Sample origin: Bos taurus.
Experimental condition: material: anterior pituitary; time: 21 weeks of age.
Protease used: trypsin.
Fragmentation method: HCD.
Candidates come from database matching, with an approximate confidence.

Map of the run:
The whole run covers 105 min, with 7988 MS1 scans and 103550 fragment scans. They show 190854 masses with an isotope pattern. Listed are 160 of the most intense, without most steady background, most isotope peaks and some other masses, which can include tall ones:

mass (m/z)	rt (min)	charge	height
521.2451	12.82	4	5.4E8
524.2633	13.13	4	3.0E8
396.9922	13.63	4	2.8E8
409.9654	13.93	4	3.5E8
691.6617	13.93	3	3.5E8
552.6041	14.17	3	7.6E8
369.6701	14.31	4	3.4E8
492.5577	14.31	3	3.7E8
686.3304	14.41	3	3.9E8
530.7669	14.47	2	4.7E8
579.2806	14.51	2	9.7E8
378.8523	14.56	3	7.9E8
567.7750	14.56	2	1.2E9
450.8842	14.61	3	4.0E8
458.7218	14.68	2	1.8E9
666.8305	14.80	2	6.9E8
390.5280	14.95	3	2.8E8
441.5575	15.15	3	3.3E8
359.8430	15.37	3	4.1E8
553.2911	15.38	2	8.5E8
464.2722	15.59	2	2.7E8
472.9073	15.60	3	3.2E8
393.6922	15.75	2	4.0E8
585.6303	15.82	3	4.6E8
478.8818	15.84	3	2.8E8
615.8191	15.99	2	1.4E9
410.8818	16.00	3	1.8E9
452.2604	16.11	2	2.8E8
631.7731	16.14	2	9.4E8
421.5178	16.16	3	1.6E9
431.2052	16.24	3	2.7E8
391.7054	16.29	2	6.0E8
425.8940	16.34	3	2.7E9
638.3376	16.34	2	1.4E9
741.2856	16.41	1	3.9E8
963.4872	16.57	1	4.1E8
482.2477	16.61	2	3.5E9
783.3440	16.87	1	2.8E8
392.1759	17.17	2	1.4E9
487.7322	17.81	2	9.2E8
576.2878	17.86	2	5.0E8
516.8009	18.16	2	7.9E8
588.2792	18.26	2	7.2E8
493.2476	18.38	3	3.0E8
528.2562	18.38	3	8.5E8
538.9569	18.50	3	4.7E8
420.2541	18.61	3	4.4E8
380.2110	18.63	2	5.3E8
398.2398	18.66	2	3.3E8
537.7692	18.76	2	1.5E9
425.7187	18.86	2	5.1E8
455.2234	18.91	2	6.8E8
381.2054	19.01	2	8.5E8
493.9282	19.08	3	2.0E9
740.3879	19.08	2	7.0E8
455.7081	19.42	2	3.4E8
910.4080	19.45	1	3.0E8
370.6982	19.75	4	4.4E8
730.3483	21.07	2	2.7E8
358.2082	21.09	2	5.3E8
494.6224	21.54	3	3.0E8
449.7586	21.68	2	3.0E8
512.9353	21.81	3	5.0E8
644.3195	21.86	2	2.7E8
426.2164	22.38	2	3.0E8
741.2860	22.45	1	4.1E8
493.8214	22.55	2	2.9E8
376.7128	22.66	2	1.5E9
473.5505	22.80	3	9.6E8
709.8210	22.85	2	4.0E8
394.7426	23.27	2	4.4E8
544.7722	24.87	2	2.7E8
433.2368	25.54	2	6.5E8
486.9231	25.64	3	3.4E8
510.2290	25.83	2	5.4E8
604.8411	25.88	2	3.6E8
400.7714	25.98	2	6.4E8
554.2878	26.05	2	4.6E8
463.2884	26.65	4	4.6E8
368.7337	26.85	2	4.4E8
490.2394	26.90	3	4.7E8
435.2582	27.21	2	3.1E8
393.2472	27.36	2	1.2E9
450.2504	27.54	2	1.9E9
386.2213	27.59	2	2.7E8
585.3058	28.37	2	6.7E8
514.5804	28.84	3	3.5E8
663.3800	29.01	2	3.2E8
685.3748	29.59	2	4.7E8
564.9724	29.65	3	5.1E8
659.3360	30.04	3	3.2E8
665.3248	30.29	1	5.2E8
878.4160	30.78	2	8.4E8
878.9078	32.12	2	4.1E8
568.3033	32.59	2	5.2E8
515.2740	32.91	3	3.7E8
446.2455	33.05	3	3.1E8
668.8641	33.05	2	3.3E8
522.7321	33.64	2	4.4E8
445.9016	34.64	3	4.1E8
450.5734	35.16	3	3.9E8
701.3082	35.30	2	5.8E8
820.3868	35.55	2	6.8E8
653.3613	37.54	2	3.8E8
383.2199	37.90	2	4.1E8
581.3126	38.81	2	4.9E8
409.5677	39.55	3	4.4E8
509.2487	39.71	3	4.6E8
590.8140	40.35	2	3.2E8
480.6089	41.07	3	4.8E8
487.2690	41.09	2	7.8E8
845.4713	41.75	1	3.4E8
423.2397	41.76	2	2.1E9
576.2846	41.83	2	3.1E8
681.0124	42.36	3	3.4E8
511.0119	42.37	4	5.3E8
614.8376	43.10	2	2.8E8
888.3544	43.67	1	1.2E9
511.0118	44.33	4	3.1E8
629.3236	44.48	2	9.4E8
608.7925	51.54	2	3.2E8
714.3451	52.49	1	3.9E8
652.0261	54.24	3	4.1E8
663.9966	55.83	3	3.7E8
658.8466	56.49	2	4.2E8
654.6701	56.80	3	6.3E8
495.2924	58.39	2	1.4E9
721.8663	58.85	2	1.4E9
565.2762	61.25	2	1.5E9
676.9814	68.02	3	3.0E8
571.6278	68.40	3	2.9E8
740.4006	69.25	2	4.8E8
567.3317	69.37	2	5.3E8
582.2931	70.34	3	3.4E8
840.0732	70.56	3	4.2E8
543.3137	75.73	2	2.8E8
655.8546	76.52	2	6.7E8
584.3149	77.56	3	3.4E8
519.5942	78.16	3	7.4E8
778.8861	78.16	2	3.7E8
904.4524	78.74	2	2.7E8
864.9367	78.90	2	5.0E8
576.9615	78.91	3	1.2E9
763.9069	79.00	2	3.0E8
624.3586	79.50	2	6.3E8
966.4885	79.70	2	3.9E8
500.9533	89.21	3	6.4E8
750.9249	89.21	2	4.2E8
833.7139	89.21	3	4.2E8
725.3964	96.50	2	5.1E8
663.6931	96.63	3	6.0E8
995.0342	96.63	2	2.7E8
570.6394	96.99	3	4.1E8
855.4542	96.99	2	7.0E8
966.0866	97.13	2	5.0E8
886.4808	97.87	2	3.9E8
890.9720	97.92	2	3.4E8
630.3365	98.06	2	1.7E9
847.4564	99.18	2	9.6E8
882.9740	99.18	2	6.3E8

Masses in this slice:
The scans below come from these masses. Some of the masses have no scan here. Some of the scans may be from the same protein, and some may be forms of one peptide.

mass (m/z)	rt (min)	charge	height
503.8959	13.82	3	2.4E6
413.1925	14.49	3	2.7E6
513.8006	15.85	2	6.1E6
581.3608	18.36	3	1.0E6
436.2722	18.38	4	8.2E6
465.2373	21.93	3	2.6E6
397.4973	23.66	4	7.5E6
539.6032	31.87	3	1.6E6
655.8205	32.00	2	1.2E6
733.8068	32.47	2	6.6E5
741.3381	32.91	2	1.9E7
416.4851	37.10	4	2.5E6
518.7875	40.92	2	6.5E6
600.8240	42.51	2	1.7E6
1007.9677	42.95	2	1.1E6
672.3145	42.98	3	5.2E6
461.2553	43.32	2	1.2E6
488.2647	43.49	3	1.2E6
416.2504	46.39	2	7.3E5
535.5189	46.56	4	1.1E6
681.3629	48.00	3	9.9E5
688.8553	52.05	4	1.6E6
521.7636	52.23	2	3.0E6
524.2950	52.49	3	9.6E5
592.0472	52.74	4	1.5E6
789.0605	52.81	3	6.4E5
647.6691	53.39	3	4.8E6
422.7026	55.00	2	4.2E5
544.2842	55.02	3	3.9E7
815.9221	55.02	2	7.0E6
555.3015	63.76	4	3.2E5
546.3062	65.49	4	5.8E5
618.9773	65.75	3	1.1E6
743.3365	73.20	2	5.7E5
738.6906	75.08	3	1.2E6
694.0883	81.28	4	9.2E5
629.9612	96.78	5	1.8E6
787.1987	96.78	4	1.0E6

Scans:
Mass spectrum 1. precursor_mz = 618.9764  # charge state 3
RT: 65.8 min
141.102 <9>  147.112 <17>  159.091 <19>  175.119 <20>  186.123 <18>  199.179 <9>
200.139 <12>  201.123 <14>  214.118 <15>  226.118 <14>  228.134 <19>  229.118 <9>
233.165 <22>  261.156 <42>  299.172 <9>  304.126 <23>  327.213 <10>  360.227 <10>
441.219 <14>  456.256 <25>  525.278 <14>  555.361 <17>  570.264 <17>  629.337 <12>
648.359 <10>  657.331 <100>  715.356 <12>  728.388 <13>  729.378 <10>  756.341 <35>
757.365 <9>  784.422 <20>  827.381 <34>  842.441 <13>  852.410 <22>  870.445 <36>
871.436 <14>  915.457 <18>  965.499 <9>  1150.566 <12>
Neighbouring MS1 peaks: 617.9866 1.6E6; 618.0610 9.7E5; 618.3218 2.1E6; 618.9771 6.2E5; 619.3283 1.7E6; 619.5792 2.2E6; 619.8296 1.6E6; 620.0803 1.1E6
Top candidate: KINLAEDMLAWEHER, 99%
Source protein: BOS complex subunit NCLN (NCLN, A0AAA9TFI9)
Matched peaks:
| m/z | ion |
|---|---|
| 175.119 | y1 |
| 441.219 | y3 |
| 570.264 | y4 |
| 756.341 | y5 |
| 827.381 | y6 |
| 784.422 | b7 |
| 915.457 | b8 |
| 299.172 | internal NLA |
| 159.091 | imm W |

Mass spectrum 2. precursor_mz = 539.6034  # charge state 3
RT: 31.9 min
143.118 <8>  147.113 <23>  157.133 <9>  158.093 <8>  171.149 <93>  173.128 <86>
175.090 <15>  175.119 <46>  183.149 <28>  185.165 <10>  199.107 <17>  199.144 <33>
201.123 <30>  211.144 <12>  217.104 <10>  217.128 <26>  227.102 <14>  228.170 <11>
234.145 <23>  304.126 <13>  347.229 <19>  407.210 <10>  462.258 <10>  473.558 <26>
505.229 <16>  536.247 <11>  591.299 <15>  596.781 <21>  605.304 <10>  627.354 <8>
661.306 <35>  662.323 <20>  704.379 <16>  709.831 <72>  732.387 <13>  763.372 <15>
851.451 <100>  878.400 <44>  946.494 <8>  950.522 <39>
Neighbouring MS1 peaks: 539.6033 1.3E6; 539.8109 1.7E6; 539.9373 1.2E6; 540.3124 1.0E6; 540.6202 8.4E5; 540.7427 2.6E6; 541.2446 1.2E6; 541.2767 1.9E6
Top candidate: VVPEERLEEETMR, 99%
Source protein: Enoyl-CoA hydratase domain-containing protein 3, mitochondrial (ECHDC3, E1BLR8)
Matched peaks:
| m/z | ion |
|---|---|
| 175.119 | y1 |
| 407.210 | y3 |
| 536.247 | y4 |
| 596.781 | y9(2+) |
| 661.306 | y10(2+) |
| 709.831 | y11(2+) |
| 473.558 | y11(3+) |
| 199.144 | b2 |
| 158.093 | y1-NH3 |
| 171.149 | a2 |
Likely also present: KVFIEDISK, charge 2, m/z 539.81; its peaks: y1 147.113, b2 228.170, y2 234.145, y3 347.229, y4 462.258, y5 591.299, y6 704.379, b6 732.387, y7 851.451, y8 950.522

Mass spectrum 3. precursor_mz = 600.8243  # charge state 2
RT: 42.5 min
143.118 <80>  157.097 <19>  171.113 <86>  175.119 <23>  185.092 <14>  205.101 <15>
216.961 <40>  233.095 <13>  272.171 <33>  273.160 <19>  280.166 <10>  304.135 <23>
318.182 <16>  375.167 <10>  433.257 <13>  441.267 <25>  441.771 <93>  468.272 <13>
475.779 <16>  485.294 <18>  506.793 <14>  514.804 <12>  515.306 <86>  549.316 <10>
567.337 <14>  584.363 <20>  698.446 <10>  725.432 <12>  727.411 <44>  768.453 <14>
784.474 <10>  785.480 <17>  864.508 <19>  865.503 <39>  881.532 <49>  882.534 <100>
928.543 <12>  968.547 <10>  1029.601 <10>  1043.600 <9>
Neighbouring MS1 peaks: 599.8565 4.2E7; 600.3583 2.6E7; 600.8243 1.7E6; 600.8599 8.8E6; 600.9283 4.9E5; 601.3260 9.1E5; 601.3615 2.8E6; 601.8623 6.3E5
Top candidate: TMAAVPQDVIR, 90%
Source protein: BOS complex subunit NCLN (NCLN, A0AAA9TFI9)
Matched peaks:
| m/z | ion |
|---|---|
| 175.119 | y1 |
| 727.411 | y6 |
| 968.547 | y9 |
| 233.095 | b2 |
| 304.135 | b3 |
| 375.167 | b4 |
| 475.779 | y9-H2O(2+) |
| 205.101 | a2 |

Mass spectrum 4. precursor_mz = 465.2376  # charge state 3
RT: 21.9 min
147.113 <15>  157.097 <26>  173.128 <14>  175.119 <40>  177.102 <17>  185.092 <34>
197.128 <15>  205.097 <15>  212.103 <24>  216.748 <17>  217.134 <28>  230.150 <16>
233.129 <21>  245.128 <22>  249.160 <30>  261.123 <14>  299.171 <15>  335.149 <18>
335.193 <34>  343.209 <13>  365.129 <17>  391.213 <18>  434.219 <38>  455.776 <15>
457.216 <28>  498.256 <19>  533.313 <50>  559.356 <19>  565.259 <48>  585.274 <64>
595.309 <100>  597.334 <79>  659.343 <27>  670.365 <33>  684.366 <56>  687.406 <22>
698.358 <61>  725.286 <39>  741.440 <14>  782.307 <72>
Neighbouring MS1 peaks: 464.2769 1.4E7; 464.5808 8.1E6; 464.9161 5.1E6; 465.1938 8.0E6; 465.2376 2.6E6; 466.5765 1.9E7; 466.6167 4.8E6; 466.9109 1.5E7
Top candidate: IYLETDPSGRDK, 60%
Source protein: Scinderin (SCIN, Q28046), if the peptide is right
Matched peaks:
| m/z | ion |
|---|---|
| 147.113 | y1 |
| 659.343 | y6 |
| 249.160 | a2 |
Likely also present: FGC(cam)MVC(cam)R, charge 2, m/z 465.19; its peaks: y1 175.119, b2 205.097, y2 335.149, b3 365.129, y3 434.219, y4 565.259, y5 725.286, y6 782.307

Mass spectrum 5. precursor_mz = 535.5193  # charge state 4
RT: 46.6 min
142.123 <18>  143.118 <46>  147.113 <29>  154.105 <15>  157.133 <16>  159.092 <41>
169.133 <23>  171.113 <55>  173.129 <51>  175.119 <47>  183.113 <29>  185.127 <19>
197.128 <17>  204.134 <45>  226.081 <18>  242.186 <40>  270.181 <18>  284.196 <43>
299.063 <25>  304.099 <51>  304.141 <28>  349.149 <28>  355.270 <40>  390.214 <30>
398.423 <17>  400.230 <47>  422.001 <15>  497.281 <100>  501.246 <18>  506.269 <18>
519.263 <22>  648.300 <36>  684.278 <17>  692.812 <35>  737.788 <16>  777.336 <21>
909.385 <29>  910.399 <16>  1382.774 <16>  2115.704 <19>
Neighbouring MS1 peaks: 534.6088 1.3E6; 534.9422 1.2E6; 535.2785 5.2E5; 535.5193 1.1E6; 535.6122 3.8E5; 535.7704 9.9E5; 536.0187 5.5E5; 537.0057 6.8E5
Top candidate: IKLPQGYHPNDVEEEWGK, 90%
Source protein: Microtubule actin crosslinking factor 1 (MACF1, A0AAA9T0L5)
Matched peaks:
| m/z | ion |
|---|---|
| 147.113 | y1 |
| 204.134 | y2 |
| 390.214 | y3 |
| 648.300 | y5 |
| 777.336 | y6 |
| 242.186 | b2 |
| 355.270 | b3 |
| 501.246 | y4-H2O |
| 169.133 | b3-H2O(2+) |
| 349.149 | internal QGY |
| 159.092 | imm W |

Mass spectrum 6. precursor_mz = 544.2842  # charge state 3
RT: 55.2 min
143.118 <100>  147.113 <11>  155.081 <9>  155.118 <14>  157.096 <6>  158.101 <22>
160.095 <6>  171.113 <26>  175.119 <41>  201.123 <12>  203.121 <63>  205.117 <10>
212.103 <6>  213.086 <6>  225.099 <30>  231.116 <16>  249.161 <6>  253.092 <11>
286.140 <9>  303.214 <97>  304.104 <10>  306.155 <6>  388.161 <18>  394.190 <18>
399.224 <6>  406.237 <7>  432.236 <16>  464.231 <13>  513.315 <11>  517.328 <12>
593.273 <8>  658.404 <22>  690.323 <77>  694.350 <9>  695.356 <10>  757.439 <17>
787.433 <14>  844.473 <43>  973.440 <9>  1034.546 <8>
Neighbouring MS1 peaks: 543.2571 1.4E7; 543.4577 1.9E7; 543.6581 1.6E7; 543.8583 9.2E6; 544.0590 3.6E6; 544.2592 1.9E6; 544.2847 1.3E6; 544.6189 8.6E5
Top candidate: RFQLLEGPPETMGR, 99%
Source protein: Rab GDP dissociation inhibitor alpha (GDI1, P21856)
Matched peaks:
| m/z | ion |
|---|---|
| 175.119 | y1 |
| 464.231 | y4 |
| 593.273 | y5 |
| 690.323 | y6 |
| 394.190 | y7(2+) |
| 973.440 | y9 |
| 432.236 | b3 |
| 658.404 | b5 |
| 844.473 | b7 |

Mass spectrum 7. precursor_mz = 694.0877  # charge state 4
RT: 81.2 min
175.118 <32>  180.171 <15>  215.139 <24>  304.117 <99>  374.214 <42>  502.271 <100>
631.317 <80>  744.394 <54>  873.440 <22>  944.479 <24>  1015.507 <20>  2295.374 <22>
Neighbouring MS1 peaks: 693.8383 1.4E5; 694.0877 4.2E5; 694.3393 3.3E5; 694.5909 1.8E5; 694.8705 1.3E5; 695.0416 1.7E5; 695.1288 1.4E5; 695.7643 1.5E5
Top candidate: NKNEDSAKDDIDLDALAAEIEGAGAAR isolated at M+1, 90%
Source protein: Eukaryotic translation initiation factor 5B (EIF5B, F1N6Y7)
Matched peaks:
| m/z | ion |
|---|---|
| 175.118 | y1 |
| 374.214 | y4 |
| 502.271 | y6 |
| 631.317 | y7 |
| 744.394 | y8 |
| 873.440 | y9 |
| 944.479 | y10 |
| 1015.507 | y11 |

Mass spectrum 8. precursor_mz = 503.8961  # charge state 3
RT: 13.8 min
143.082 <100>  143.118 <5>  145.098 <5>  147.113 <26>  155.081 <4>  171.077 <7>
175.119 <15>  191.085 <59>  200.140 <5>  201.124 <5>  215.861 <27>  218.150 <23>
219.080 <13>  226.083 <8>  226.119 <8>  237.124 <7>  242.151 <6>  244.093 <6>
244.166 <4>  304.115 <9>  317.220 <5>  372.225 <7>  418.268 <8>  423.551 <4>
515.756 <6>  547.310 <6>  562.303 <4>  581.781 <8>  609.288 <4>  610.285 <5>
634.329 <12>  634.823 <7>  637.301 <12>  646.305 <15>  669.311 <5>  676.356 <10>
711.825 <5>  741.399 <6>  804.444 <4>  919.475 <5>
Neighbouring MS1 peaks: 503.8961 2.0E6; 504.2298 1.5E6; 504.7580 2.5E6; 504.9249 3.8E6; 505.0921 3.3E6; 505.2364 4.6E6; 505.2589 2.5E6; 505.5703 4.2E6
Top candidate: SMENEDKEETVAK, 99%
Source protein: Microtubule actin crosslinking factor 1 (MACF1, A0AAA9T0L5)
Matched peaks:
| m/z | ion |
|---|---|
| 147.113 | y1 |
| 218.150 | y2 |
| 317.220 | y3 |
| 418.268 | y4 |
| 547.310 | y5 |
| 676.356 | y6 |
| 804.444 | y7 |
| 919.475 | y8 |
| 581.781 | y10(2+) |
| 646.305 | y11(2+) |
| 711.825 | y12(2+) |
| 219.080 | b2 |
| 200.140 | y2-H2O |
| 201.124 | y2-NH3 |
| 515.756 | y9-H2O(2+) |
| 637.301 | y11-H2O(2+) |
| 191.085 | a2 |
| 226.083 | internal EN-H2O |
| 244.093 | internal EN |

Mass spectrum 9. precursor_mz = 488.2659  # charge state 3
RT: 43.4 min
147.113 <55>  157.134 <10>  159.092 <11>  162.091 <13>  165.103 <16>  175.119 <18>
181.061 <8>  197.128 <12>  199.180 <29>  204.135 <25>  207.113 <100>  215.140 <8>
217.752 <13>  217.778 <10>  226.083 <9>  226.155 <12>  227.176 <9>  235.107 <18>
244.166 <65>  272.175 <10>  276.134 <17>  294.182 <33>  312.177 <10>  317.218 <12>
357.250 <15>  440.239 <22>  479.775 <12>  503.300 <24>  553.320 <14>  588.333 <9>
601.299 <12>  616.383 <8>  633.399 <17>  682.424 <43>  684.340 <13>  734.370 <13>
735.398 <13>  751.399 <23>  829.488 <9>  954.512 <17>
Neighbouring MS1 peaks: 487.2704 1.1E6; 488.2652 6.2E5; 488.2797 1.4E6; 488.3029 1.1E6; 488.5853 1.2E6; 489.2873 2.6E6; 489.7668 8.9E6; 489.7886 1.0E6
Top candidate: LRQNN(deam)GYIWIGK, 80%; else LRQN(deam)NGYIWIGK, 15%
Positional isomers that this scan does not fully resolve.
Source protein: Scinderin (SCIN, Q28046)
Matched peaks under the best match:
| m/z | ion |
|---|---|
| 147.113 | y1 |
| 204.135 | y2 |
| 317.218 | y3 |
| 503.300 | y4 |
| 616.383 | y5 |
| 684.340 | b6 |
| 159.092 | imm W |

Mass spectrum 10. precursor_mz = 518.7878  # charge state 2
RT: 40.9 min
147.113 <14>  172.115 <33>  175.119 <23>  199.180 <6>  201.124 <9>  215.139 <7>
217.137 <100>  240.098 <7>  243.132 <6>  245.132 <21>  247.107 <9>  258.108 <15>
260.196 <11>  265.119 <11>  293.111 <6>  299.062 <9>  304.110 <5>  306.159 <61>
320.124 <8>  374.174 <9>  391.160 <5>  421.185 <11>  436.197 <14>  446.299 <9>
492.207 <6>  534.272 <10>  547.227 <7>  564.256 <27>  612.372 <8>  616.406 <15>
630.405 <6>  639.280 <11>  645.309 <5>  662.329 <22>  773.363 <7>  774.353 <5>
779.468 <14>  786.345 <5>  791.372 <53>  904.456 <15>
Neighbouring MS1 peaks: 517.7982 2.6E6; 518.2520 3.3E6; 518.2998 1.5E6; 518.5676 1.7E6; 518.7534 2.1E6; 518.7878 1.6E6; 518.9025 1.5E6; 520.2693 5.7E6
Top candidate: GAEYVASVLK, 90%
Source protein: Scinderin (SCIN, Q28046)
Matched peaks:
| m/z | ion |
|---|---|
| 147.113 | y1 |
| 260.196 | y2 |
| 446.299 | y4 |
| 616.406 | y6 |
| 779.468 | y7 |
| 258.108 | b3 |
| 240.098 | b3-H2O |
Likely also present: MLEQLDMR, charge 2, m/z 518.25; its peaks: y1 175.119, b2 245.132, y2 306.159, b3 374.174, y3 421.185, y4 534.272, y5 662.329, y6 791.372, y7 904.456

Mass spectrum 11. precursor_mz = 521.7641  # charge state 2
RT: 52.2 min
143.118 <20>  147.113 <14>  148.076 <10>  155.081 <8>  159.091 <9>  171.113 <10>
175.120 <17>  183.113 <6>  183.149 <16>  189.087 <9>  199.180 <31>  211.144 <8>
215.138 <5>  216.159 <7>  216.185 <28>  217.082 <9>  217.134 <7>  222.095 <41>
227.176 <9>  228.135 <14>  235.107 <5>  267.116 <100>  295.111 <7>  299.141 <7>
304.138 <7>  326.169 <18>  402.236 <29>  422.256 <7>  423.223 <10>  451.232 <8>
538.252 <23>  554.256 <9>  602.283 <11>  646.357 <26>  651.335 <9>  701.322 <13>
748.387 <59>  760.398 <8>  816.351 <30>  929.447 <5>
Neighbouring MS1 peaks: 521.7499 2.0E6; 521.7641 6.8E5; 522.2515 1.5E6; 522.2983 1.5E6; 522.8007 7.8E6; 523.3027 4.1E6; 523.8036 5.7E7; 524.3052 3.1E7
Top candidate: LLDFSYER, 99%
Source protein: BOS complex subunit NCLN (NCLN, A0AAA9TFI9)
Matched peaks:
| m/z | ion |
|---|---|
| 175.120 | y1 |
| 554.256 | y4 |
| 701.322 | y5 |
| 816.351 | y6 |
| 929.447 | y7 |
| 227.176 | b2 |
| 199.180 | a2 |
Likely also present: MYPIDFEK, charge 2, m/z 521.75; its peaks: y1 147.113, b2 295.111, y3 423.223, y4 538.252, y5 651.335, y6 748.387

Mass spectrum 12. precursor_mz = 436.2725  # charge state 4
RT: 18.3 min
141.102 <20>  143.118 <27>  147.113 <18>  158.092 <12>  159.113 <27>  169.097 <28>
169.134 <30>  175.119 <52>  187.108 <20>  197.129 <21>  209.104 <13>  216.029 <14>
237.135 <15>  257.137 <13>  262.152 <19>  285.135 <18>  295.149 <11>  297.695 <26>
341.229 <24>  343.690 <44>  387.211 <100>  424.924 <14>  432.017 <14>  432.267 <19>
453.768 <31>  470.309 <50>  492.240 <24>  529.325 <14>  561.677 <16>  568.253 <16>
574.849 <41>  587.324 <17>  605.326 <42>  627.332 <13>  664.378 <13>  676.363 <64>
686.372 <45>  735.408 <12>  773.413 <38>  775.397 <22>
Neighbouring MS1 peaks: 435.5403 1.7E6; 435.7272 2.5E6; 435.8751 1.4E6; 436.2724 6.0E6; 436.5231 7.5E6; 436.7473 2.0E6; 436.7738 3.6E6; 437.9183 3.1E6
Top candidate: RIAPRPASGPLRPVVR, 90%
Source protein: Large ribosomal subunit protein eL13 (RPL13, Q56JZ1)
Matched peaks:
| m/z | ion |
|---|---|
| 175.119 | y1 |
| 470.309 | y4 |
| 574.849 | y11(2+) |
| 529.325 | y15(3+) |
| 341.229 | b3 |
| 297.695 | b5(2+) |
| 453.768 | b9(2+) |
| 424.924 | b12(3+) |
| 158.092 | y1-NH3 |
| 432.017 | p-NH3(4+) |
| 432.267 | p-NH3(4+) iso1 |
Likely also present: VPALTESR, charge 2, m/z 436.75; its peaks: b2 197.129, y2 262.152, y4 492.240, y5 605.326, y6 676.363, y7 773.413

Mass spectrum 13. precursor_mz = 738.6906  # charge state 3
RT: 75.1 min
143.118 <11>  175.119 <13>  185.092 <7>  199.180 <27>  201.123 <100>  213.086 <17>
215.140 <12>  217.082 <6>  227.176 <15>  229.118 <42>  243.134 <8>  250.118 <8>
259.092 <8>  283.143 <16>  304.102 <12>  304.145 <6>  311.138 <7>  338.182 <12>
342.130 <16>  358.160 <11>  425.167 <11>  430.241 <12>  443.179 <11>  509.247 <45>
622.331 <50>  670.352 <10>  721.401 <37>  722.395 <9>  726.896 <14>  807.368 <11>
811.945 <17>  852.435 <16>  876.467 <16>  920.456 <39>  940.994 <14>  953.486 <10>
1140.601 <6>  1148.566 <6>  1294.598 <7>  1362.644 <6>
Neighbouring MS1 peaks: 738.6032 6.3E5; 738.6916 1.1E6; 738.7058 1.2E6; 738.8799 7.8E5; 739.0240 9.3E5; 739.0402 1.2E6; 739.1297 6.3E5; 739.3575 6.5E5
Top candidate: KC(cam)FIEEIPDETMVIGNYR, 99%
Source protein: Transmembrane emp24 domain-containing protein 9 (TMED9, Q3T133)
Matched peaks:
| m/z | ion |
|---|---|
| 175.119 | y1 |
| 338.182 | y2 |
| 509.247 | y4 |
| 622.331 | y5 |
| 721.401 | y6 |
| 852.435 | y7 |
| 953.486 | y8 |
| 1294.598 | y11 |
| 807.368 | b6 |
| 920.456 | b7 |
| 1362.644 | b11 |
| 342.130 | internal PDE |
| 443.179 | internal PDET |

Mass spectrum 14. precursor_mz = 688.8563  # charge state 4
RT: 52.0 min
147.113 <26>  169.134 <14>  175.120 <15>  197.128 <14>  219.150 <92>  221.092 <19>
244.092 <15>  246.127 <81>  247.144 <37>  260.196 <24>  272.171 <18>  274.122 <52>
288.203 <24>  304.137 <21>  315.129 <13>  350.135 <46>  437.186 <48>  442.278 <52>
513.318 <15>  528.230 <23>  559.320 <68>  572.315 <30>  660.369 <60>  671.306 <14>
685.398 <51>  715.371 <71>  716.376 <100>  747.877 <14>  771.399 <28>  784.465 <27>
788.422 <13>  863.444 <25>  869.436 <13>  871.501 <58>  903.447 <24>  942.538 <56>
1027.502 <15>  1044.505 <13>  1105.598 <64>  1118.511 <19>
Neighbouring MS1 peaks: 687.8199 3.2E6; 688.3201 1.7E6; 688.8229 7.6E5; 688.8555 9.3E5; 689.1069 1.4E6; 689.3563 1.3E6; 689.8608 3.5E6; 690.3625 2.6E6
Top candidate: VFANEVNAHRDQIIELDQTGNQLK, 90%
Source protein: Microtubule actin crosslinking factor 1 (MACF1, A0AAA9T0L5)
Matched peaks:
| m/z | ion |
|---|---|
| 147.113 | y1 |
| 260.196 | y2 |
| 559.320 | y5 |
| 660.369 | y6 |
| 788.422 | y7 |
| 903.447 | y8 |
| 247.144 | b2 |
| 747.877 | b13(2+) |
| 869.436 | b23(3+) |
| 771.399 | y7-NH3 |
| 219.150 | a2 |
| 315.129 | internal ANE |

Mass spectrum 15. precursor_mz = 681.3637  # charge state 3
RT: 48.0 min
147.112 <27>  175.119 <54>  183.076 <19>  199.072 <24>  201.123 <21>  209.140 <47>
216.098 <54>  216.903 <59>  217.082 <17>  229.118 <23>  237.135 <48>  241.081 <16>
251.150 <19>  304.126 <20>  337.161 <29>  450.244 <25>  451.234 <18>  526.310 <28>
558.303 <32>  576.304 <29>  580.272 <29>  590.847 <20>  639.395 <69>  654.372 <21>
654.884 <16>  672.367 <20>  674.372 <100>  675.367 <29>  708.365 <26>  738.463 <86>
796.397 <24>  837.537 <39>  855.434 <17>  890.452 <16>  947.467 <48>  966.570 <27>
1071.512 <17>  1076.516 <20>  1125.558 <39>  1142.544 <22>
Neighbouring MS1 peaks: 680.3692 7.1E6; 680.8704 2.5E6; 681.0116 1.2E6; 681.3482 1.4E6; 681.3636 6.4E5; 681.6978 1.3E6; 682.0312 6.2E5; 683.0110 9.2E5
Top candidate: GRAQLIVVEEGSEPSELTK, 99%
Source protein: Scinderin (SCIN, Q28046)
Matched peaks:
| m/z | ion |
|---|---|
| 147.112 | y1 |
| 674.372 | y6 |
| 890.452 | y8 |
| 947.467 | y9 |
| 1076.516 | y10 |
| 526.310 | b5 |
| 639.395 | b6 |
| 738.463 | b7 |
| 837.537 | b8 |
| 966.570 | b9 |
| 237.135 | y4-NH3(2+) |
| 675.367 | p-H2O(3+) |
| 199.072 | internal SE-H2O |
| 201.123 | internal VE-CO |
| 217.082 | internal SE |
| 229.118 | internal VE |
Likely also present: AQHLHQLAADTFKEFER, charge 3, m/z 681.01; its peaks: y1 175.119, b3 337.161, b4 450.244, y4 580.272, y5 708.365, y6 855.434, y8 1071.512, y9 1142.544

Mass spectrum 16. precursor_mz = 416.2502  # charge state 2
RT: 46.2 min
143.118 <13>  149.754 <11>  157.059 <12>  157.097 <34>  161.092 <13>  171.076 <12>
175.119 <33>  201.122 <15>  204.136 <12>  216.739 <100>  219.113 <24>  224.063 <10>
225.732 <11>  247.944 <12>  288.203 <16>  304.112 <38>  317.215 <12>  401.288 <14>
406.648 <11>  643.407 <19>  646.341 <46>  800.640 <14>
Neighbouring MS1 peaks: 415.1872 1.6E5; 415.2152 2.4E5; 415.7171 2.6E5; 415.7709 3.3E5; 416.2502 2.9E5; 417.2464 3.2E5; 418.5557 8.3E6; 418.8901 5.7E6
Top candidate: no peptide assigned

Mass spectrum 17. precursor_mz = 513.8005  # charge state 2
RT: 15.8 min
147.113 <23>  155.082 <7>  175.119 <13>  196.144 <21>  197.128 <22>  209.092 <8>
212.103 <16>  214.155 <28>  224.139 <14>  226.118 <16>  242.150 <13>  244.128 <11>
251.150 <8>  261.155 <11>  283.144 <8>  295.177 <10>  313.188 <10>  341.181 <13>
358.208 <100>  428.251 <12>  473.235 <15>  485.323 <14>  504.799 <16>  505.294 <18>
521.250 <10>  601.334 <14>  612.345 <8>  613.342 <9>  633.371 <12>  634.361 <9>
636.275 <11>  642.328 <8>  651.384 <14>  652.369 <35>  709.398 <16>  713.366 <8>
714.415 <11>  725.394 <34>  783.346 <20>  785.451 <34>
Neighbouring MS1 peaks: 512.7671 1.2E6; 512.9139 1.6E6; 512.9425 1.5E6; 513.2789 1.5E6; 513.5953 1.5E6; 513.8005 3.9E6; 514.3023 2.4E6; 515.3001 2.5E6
Top candidate: QLALKDPNK, 99%
Source protein: Serpin A3-4 (SERPINA3-4, A2I7N0) (or a close relative)
Matched peaks:
| m/z | ion |
|---|---|
| 147.113 | y1 |
| 261.155 | y2 |
| 358.208 | y3 |
| 473.235 | y4 |
| 601.334 | y5 |
| 714.415 | y6 |
| 785.451 | y7 |
| 242.150 | b2 |
| 313.188 | b3 |
| 244.128 | y2-NH3 |
| 341.181 | y3-NH3 |
| 224.139 | b2-H2O |
| 295.177 | b3-H2O |
| 651.384 | b6-H2O |
| 652.369 | b6-NH3 |
| 214.155 | a2 |
| 504.799 | p-H2O(2+) |
| 212.103 | internal PN |
| 428.251 | internal ALKD |

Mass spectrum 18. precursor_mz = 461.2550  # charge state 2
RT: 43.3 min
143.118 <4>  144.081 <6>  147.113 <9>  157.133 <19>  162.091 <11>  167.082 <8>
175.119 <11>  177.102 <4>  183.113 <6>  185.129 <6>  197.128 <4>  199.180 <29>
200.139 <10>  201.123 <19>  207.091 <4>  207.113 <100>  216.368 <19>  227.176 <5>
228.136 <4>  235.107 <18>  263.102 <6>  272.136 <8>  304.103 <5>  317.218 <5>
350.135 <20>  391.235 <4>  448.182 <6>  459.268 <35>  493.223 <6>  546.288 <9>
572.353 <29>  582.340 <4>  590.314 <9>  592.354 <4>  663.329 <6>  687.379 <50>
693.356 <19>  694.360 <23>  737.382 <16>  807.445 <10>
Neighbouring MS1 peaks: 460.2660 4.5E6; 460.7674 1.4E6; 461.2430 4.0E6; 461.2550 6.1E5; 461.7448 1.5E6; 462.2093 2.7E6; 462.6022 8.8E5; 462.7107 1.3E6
Top candidate: ALFGTDGIK, 90%
Source protein: Nucleoside diphosphate kinase homolog 7 (NME7, Q5E9Y9)
Matched peaks:
| m/z | ion |
|---|---|
| 147.113 | y1 |
| 317.218 | y3 |
| 590.314 | y6 |
| 737.382 | y7 |
| 185.129 | b2 |
| 157.133 | a2 |
Likely also present: SFDLGINR, charge 2, m/z 461.24; its peaks: y1 175.119, b2 235.107, b3 350.135, y4 459.268, y5 572.353, y6 687.379

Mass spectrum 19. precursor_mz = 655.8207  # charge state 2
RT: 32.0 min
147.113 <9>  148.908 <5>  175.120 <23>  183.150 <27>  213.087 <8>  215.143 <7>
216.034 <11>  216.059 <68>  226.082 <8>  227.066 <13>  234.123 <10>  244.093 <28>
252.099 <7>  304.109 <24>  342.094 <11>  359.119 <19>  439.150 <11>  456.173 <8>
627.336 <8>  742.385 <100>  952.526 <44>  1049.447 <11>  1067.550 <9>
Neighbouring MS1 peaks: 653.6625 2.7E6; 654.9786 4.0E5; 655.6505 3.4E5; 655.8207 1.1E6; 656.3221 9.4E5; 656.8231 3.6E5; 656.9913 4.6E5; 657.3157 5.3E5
Top candidate: DQDPIPQNIDR, 99%
Source protein: Microtubule actin crosslinking factor 1 (MACF1, A0AAA9T0L5)
Matched peaks:
| m/z | ion |
|---|---|
| 175.120 | y1 |
| 742.385 | y6 |
| 952.526 | y8 |
| 1067.550 | y9 |
| 244.093 | b2 |
| 359.119 | b3 |
| 456.173 | b4 |
| 226.082 | b2-H2O |
| 227.066 | b2-NH3 |
| 342.094 | b3-NH3 |
| 439.150 | b4-NH3 |
| 213.087 | internal DP |

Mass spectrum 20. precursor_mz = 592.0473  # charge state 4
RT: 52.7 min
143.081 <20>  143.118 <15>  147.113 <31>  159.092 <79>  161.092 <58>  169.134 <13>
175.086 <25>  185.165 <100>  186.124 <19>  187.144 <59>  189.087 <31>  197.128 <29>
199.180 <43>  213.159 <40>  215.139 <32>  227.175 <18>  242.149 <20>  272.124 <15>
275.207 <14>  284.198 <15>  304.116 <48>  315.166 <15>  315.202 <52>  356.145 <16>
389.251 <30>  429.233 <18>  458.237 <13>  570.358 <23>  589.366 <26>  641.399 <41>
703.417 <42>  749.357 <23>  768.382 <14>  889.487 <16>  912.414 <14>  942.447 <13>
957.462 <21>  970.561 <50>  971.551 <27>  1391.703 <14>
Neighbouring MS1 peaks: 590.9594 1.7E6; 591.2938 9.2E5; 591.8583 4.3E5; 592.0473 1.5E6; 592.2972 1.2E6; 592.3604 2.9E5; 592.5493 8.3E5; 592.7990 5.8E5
Top candidate: TSTIQEGKEPEEFWNSLGGKK, 90%
Source protein: Scinderin (SCIN, Q28046)
Matched peaks:
| m/z | ion |
|---|---|
| 147.113 | y1 |
| 275.207 | y2 |
| 389.251 | y4 |
| 589.366 | y6 |
| 197.128 | y6(3+) |
| 703.417 | y7 |
| 889.487 | y8 |
| 1391.703 | y12 |
| 189.087 | b2 |
| 315.202 | y3-NH3 |
| 272.124 | b3-H2O |
| 957.462 | b9-NH3 |
| 161.092 | a2 |
| 315.166 | internal EGK |
| 356.145 | internal EPE |
| 159.092 | imm W |

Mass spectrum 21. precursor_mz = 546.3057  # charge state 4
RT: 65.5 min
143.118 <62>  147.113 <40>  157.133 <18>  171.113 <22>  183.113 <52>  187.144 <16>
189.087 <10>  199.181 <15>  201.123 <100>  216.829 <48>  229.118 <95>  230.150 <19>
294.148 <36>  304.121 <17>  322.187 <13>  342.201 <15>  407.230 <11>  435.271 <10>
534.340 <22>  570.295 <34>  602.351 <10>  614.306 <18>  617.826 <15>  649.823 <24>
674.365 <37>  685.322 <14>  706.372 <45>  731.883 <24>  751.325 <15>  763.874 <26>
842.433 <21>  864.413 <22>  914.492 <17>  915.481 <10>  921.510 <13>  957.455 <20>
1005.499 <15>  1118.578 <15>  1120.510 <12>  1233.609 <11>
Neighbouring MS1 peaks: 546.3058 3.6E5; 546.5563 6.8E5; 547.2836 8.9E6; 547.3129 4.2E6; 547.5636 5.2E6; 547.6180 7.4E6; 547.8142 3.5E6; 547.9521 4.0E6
Top candidate: AVESLKPSIETLSTDLHTIK, 35%
Source protein: ArfGAP with SH3 domain, ankyrin repeat and PH domain 2 (ASAP2, F1MKZ2), if the peptide is right
Matched peaks:
| m/z | ion |
|---|---|
| 147.113 | y1 |
| 914.492 | y8 |
| 171.113 | b2 |
| 143.118 | a2 |

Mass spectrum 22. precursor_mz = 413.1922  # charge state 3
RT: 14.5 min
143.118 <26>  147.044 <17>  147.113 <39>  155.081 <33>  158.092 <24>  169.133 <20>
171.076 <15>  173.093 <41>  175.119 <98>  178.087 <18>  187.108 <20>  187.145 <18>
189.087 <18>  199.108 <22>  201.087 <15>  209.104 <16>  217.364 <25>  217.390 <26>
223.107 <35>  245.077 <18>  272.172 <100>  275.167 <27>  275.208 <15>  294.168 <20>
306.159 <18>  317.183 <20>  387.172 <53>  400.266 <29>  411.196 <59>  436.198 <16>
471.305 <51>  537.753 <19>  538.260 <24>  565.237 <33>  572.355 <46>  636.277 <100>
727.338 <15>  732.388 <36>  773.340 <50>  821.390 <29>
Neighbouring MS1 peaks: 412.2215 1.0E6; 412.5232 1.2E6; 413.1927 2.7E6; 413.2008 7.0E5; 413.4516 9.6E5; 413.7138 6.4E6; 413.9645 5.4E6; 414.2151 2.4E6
Top candidate: YSTLHAEC(cam)TR, 99%
Source protein: Microtubule actin crosslinking factor 1 (MACF1, A0AAA9T0L5)
Matched peaks:
| m/z | ion |
|---|---|
| 175.119 | y1 |
| 436.198 | y3 |
| 565.237 | y4 |
| 636.277 | y5 |
| 773.340 | y6 |
| 387.172 | y6(2+) |
| 537.753 | y9(2+) |
| 158.092 | y1-NH3 |
| 223.107 | a2 |
| 538.260 | y9(2+) iso1 |

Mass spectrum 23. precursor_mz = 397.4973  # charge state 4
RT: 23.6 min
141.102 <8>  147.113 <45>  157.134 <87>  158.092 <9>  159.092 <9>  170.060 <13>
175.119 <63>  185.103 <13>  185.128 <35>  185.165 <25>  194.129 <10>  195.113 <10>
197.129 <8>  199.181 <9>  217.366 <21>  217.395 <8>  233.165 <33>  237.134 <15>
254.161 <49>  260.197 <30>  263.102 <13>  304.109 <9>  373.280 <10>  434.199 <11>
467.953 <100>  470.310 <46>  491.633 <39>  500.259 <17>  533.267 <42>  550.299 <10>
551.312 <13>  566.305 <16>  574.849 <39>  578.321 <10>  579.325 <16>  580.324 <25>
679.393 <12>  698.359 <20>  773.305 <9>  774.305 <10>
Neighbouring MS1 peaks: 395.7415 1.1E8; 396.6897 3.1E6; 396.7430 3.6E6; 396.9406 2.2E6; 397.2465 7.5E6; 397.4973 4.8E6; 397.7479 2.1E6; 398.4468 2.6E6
Top candidate: IAPRPASGPLRPVVR isolated at M+1, 75%
Source protein: Large ribosomal subunit protein eL13 (RPL13, Q56JZ1), if the peptide is right
Matched peaks:
| m/z | ion |
|---|---|
| 175.119 | y1 |
| 470.310 | y4 |
| 574.849 | y11(2+) |
| 467.953 | y13(3+) |
| 491.633 | y14(3+) |
| 185.128 | b2 |
| 158.092 | y1-NH3 |
| 157.134 | a2 |
| 197.129 | internal PV |
| 254.161 | internal PR |
| 566.305 | internal PRPASG |

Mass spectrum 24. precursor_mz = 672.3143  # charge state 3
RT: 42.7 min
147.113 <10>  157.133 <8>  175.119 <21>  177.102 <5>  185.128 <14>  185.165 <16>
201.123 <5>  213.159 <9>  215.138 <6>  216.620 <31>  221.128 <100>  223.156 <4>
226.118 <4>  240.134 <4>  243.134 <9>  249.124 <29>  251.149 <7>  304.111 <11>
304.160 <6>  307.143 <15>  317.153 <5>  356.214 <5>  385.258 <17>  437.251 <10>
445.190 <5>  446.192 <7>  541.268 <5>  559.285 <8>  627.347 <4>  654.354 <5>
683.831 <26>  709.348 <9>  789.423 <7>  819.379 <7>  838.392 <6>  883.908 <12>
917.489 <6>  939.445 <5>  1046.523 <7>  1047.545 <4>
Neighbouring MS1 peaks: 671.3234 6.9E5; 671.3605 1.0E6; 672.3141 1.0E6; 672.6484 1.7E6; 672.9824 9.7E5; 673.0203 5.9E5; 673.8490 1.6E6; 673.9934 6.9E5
Top candidate: TFEGVDPQNTSMRDVYR, 90%
Source protein: Rab GDP dissociation inhibitor alpha (GDI1, P21856)
Matched peaks:
| m/z | ion |
|---|---|
| 175.119 | y1 |
| 437.251 | y3 |
| 683.831 | y11(2+) |
| 883.908 | y15(2+) |
| 249.124 | b2 |
| 221.128 | a2 |
| 226.118 | internal PQ |

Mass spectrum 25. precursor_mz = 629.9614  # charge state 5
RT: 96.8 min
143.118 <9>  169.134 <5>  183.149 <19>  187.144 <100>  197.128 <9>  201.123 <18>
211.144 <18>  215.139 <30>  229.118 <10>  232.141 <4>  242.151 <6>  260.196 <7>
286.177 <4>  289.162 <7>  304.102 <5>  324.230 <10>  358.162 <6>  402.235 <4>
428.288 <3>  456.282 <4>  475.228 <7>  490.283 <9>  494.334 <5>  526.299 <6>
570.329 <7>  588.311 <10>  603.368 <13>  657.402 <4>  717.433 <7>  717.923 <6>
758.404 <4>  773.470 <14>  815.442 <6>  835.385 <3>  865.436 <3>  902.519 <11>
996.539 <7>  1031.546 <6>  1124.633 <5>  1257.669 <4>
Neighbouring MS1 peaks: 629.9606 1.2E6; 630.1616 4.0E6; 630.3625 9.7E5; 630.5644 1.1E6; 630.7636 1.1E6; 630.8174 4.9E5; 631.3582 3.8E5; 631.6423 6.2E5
Top candidate: TLAGLPLLVAYKEDEVPVLKDELIHELK, 90%
Source protein: Eukaryotic translation initiation factor 5B (EIF5B, F1N6Y7)
Matched peaks:
| m/z | ion |
|---|---|
| 260.196 | y2 |
| 526.299 | y4 |
| 996.539 | y8 |
| 1124.633 | y9 |
| 215.139 | b2 |
| 286.177 | b3 |
| 456.282 | b5 |
| 197.128 | b2-H2O |
| 187.144 | a2 |
| 428.288 | a5 |
| 183.149 | internal LP-CO |
| 201.123 | internal EV-CO |
| 211.144 | internal LP |
| 229.118 | internal EV |
| 242.151 | internal LAG |
| 324.230 | internal LPL |
| 358.162 | internal DEL |
| 494.334 | internal PLLVA |
| 657.402 | internal PLLVAY |

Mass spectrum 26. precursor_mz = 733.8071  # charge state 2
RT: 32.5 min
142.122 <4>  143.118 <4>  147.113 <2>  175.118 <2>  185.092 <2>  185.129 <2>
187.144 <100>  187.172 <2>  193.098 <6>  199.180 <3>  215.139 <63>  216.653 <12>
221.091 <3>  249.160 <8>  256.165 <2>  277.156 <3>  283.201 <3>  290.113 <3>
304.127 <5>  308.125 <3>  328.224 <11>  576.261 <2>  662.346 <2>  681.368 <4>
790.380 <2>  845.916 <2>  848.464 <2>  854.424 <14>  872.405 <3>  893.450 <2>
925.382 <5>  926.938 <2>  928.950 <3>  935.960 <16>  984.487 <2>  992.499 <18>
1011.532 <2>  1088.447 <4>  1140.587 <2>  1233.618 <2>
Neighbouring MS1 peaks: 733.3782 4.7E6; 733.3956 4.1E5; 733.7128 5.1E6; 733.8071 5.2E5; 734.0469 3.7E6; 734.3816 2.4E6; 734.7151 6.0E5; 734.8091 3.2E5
Top candidate: GYSAYDFSGQEDK, 90%
Source protein: Cathepsin O (CTSO, A0AAA9S7I8)
Matched peaks:
| m/z | ion |
|---|---|
| 147.113 | y1 |
| 576.261 | y5 |
| 925.382 | y8 |
| 1088.447 | y9 |
| 221.091 | b2 |
| 308.125 | b3 |
| 290.113 | b3-H2O |
| 193.098 | a2 |

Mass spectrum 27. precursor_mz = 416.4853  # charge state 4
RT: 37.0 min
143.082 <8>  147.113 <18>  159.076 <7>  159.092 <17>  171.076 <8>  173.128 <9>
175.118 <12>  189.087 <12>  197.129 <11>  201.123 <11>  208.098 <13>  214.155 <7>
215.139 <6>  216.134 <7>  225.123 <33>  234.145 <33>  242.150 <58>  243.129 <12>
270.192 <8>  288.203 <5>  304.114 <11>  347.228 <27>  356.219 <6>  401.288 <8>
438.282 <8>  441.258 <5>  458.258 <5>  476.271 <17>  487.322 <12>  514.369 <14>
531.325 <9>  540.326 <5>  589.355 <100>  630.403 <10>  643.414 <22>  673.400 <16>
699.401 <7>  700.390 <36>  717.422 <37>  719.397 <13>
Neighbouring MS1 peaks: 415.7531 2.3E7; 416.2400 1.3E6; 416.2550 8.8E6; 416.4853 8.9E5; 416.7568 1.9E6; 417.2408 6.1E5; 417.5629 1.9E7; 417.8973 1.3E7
Top candidate: RLPAFTLSHLQSHR, 60%
Source protein: BOS complex subunit NCLN (NCLN, A0AAA9TFI9), if the peptide is right
Matched peaks:
| m/z | ion |
|---|---|
| 175.118 | y1 |
| 270.192 | b2 |
| 438.282 | b4 |

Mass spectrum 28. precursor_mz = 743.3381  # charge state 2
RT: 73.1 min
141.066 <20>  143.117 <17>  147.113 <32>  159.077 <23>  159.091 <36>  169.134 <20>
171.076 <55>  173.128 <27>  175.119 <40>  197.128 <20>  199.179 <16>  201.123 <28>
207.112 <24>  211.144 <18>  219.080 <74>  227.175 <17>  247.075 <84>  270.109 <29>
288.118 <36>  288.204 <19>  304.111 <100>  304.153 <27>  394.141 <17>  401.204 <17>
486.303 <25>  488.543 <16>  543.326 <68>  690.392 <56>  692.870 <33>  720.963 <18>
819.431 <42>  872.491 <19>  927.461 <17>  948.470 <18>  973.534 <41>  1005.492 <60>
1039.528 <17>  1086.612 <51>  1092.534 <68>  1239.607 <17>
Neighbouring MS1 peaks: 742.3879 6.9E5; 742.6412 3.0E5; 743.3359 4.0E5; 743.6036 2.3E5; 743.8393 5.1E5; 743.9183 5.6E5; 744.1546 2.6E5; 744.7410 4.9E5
Top candidate: DMFSGEEFGPLTR, 99%
Source protein: Serpin family I member 2 (SERPINI2, A0AAF6DLT3)
Matched peaks:
| m/z | ion |
|---|---|
| 175.119 | y1 |
| 486.303 | y4 |
| 543.326 | y5 |
| 690.392 | y6 |
| 819.431 | y7 |
| 948.470 | y8 |
| 1005.492 | y9 |
| 1092.534 | y10 |
| 1239.607 | y11 |
| 247.075 | b2 |
| 394.141 | b3 |
| 219.080 | a2 |
| 211.144 | internal PL |

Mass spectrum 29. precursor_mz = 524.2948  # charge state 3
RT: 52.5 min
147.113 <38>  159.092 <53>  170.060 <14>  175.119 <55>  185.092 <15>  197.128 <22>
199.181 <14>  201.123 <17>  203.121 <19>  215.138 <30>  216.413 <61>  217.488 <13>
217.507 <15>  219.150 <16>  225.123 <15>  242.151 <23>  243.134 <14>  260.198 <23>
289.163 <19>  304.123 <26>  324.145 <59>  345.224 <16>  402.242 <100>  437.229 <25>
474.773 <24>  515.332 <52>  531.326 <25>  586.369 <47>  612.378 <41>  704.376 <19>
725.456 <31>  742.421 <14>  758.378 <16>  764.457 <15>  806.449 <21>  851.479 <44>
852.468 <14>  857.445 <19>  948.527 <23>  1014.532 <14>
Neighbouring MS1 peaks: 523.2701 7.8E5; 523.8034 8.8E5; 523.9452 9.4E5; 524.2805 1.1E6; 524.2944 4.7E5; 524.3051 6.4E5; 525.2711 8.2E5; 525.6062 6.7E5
Top candidate: VFRLPEDQAIINR, 99%
Source protein: Dihydroorotate dehydrogenase (quinone), mitochondrial (DHODH, Q5E9W3)
Matched peaks:
| m/z | ion |
|---|---|
| 175.119 | y1 |
| 289.163 | y2 |
| 402.242 | y3 |
| 515.332 | y4 |
| 586.369 | y5 |
| 742.421 | b6 |
| 857.445 | b7 |
| 219.150 | a2 |

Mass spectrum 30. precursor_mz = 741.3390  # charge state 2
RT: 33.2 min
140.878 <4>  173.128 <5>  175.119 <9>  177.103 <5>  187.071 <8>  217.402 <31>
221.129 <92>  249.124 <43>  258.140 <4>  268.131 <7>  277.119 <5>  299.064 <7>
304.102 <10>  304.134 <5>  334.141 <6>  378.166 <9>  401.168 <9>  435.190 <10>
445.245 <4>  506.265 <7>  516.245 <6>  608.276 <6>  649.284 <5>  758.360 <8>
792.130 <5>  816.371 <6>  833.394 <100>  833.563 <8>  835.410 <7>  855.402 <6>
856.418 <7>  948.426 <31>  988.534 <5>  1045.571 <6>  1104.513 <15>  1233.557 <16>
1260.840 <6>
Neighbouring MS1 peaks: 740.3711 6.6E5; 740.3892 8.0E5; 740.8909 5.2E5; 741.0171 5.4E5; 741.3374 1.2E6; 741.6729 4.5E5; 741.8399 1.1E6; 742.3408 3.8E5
Top candidate: TFEGVDPQNTSMR, 99%
Source protein: Rab GDP dissociation inhibitor alpha (GDI1, P21856)
Matched peaks:
| m/z | ion |
|---|---|
| 175.119 | y1 |
| 833.394 | y7 |
| 948.426 | y8 |
| 1104.513 | y10 |
| 1233.557 | y11 |
| 249.124 | b2 |
| 378.166 | b3 |
| 435.190 | b4 |
| 649.284 | b6 |
| 816.371 | y7-NH3 |
| 516.245 | b5-H2O |
| 221.129 | a2 |
| 187.071 | internal EG |
| 277.119 | internal FE |
| 334.141 | internal FEG |
| 401.168 | internal EGVD |

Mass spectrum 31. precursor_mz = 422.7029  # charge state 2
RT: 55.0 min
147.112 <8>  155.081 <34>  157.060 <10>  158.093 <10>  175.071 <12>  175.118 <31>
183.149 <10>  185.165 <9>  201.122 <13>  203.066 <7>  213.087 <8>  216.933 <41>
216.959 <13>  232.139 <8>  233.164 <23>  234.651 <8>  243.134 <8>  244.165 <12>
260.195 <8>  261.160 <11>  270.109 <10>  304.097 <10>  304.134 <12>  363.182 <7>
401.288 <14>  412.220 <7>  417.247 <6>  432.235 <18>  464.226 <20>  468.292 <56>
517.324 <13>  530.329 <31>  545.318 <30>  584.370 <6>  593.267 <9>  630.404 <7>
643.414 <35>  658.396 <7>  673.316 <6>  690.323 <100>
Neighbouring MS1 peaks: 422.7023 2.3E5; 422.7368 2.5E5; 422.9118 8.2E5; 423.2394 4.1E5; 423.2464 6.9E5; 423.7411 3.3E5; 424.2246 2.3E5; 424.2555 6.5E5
Against scan 6, the neutral mass is about 786.44 Da lighter. The two peak together, so the shorter may have broken off the longer in the ion source. Shared peaks include scan 6's y1, y4, y5 and y6.
Top candidate: GPPETMGR, 99%
Source protein: Rab GDP dissociation inhibitor alpha (GDI1, P21856)
Matched peaks:
| m/z | ion |
|---|---|
| 175.118 | y1 |
| 232.139 | y2 |
| 363.182 | y3 |
| 464.226 | y4 |
| 593.267 | y5 |
| 690.323 | y6 |
| 155.081 | b2 |
| 158.093 | y1-NH3 |

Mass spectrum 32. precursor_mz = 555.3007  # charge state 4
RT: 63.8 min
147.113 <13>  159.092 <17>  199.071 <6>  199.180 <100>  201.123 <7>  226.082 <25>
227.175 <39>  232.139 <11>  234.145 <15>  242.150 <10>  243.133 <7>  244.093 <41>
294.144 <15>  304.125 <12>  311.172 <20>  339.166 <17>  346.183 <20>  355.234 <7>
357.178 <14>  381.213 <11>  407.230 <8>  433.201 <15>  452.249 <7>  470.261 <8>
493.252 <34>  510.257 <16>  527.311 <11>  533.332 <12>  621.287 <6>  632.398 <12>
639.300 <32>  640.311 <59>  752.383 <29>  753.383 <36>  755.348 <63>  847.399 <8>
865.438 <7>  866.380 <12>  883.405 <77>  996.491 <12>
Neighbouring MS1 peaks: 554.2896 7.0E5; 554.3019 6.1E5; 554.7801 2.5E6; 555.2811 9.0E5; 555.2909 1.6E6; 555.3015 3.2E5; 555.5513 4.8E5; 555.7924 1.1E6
Top candidate: ILGADLIFAC(cam)GETEKPEVKK, 50%
Source protein: Microtubule actin crosslinking factor 1 (MACF1, A0AAA9T0L5), if the peptide is right
Matched peaks:
| m/z | ion |
|---|---|
| 147.113 | y1 |
| 227.175 | b2 |
| 355.234 | b4 |
| 470.261 | b5 |
| 452.249 | b5-H2O |
| 199.180 | a2 |
| 242.150 | internal LGA |
Likely also present: ENILEEFSK, charge 2, m/z 554.78; its peaks: y2 234.145, b2 244.093, b3 357.178, y3 381.213, y4 510.257, y5 639.300, y6 752.383

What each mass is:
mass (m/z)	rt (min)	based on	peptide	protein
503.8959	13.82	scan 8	SMENEDKEETVAK	MACF1
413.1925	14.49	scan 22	YSTLHAEC(cam)TR	MACF1
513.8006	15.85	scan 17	QLALKDPNK	SERPINA3-4 (or a close relative)
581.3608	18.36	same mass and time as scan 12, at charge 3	RIAPRPASGPLRPVVR	RPL13
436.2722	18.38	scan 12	RIAPRPASGPLRPVVR	RPL13
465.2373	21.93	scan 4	IYLETDPSGRDK (uncertain)	SCIN, if the peptide is right
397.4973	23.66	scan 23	IAPRPASGPLRPVVR isolated at M+1 (uncertain)	RPL13, if the peptide is right
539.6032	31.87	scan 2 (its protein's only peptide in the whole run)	VVPEERLEEETMR	ECHDC3 (rests on one peptide)
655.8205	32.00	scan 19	DQDPIPQNIDR	MACF1
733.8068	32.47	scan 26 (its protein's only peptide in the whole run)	GYSAYDFSGQEDK	CTSO (rests on one peptide)
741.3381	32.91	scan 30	TFEGVDPQNTSMR	GDI1
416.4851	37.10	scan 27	RLPAFTLSHLQSHR (uncertain)	NCLN, if the peptide is right
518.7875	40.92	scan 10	GAEYVASVLK	SCIN
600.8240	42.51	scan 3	TMAAVPQDVIR	NCLN
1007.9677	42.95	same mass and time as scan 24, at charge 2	TFEGVDPQNTSMRDVYR	GDI1
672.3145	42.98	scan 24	TFEGVDPQNTSMRDVYR	GDI1
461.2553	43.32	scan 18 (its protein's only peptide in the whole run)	ALFGTDGIK	NME7 (rests on one peptide)
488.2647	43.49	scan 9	LRQNN(deam)GYIWIGK (site uncertain)	SCIN
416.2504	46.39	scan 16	not assigned	-
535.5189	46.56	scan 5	IKLPQGYHPNDVEEEWGK	MACF1
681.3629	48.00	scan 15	GRAQLIVVEEGSEPSELTK	SCIN
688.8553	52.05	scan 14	VFANEVNAHRDQIIELDQTGNQLK	MACF1
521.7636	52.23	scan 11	LLDFSYER	NCLN
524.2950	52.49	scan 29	VFRLPEDQAIINR	DHODH
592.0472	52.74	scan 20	TSTIQEGKEPEEFWNSLGGKK	SCIN
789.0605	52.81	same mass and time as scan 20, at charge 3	TSTIQEGKEPEEFWNSLGGKK	SCIN
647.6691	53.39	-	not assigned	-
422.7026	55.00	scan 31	GPPETMGR	GDI1
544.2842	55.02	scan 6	RFQLLEGPPETMGR	GDI1
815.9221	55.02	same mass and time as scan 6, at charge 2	RFQLLEGPPETMGR	GDI1
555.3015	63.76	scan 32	ILGADLIFAC(cam)GETEKPEVKK (uncertain)	MACF1, if the peptide is right
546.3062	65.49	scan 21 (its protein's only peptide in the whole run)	AVESLKPSIETLSTDLHTIK (only a guess)	ASAP2, if the peptide is right (rests on one peptide)
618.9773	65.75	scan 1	KINLAEDMLAWEHER	NCLN
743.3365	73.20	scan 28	DMFSGEEFGPLTR	SERPINI2
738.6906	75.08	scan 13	KC(cam)FIEEIPDETMVIGNYR	TMED9
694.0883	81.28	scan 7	NKNEDSAKDDIDLDALAAEIEGAGAAR isolated at M+1	EIF5B
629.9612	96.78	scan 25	TLAGLPLLVAYKEDEVPVLKDELIHELK	EIF5B
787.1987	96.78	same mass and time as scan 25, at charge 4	TLAGLPLLVAYKEDEVPVLKDELIHELK	EIF5B

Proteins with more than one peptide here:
- Scans 1, 3 and 11: 3 peptides of BOS complex subunit NCLN (NCLN, A0AAA9TFI9). These scans cover residues 89-96, 115-125 and 360-374 of its 635 residues. Scan 27 may belong here too.
- Scans 5, 8, 14, 19 and 22: 5 peptides of Microtubule actin crosslinking factor 1 (MACF1, A0AAA9T0L5). These scans cover residues 422-439, 1067-1079, 3977-3986, 6590-6613 and 7008-7018 of its 7557 residues. Scan 32 may belong here too.
- Scans 6, 24, 30 and 31: 4 peptides of Rab GDP dissociation inhibitor alpha (GDI1, P21856). These scans cover residues 55-68 and 157-173 of its 447 residues.
- Scans 7 and 25: 2 peptides of Eukaryotic translation initiation factor 5B (EIF5B, F1N6Y7). These scans cover residues 7-33 and 940-967 of its 1223 residues.
- Scans 9, 10, 15 and 20: 4 peptides of Scinderin (SCIN, Q28046). These scans cover residues 204-222, 545-556, 565-574 and 577-597 of its 715 residues. Scan 4 may belong here too.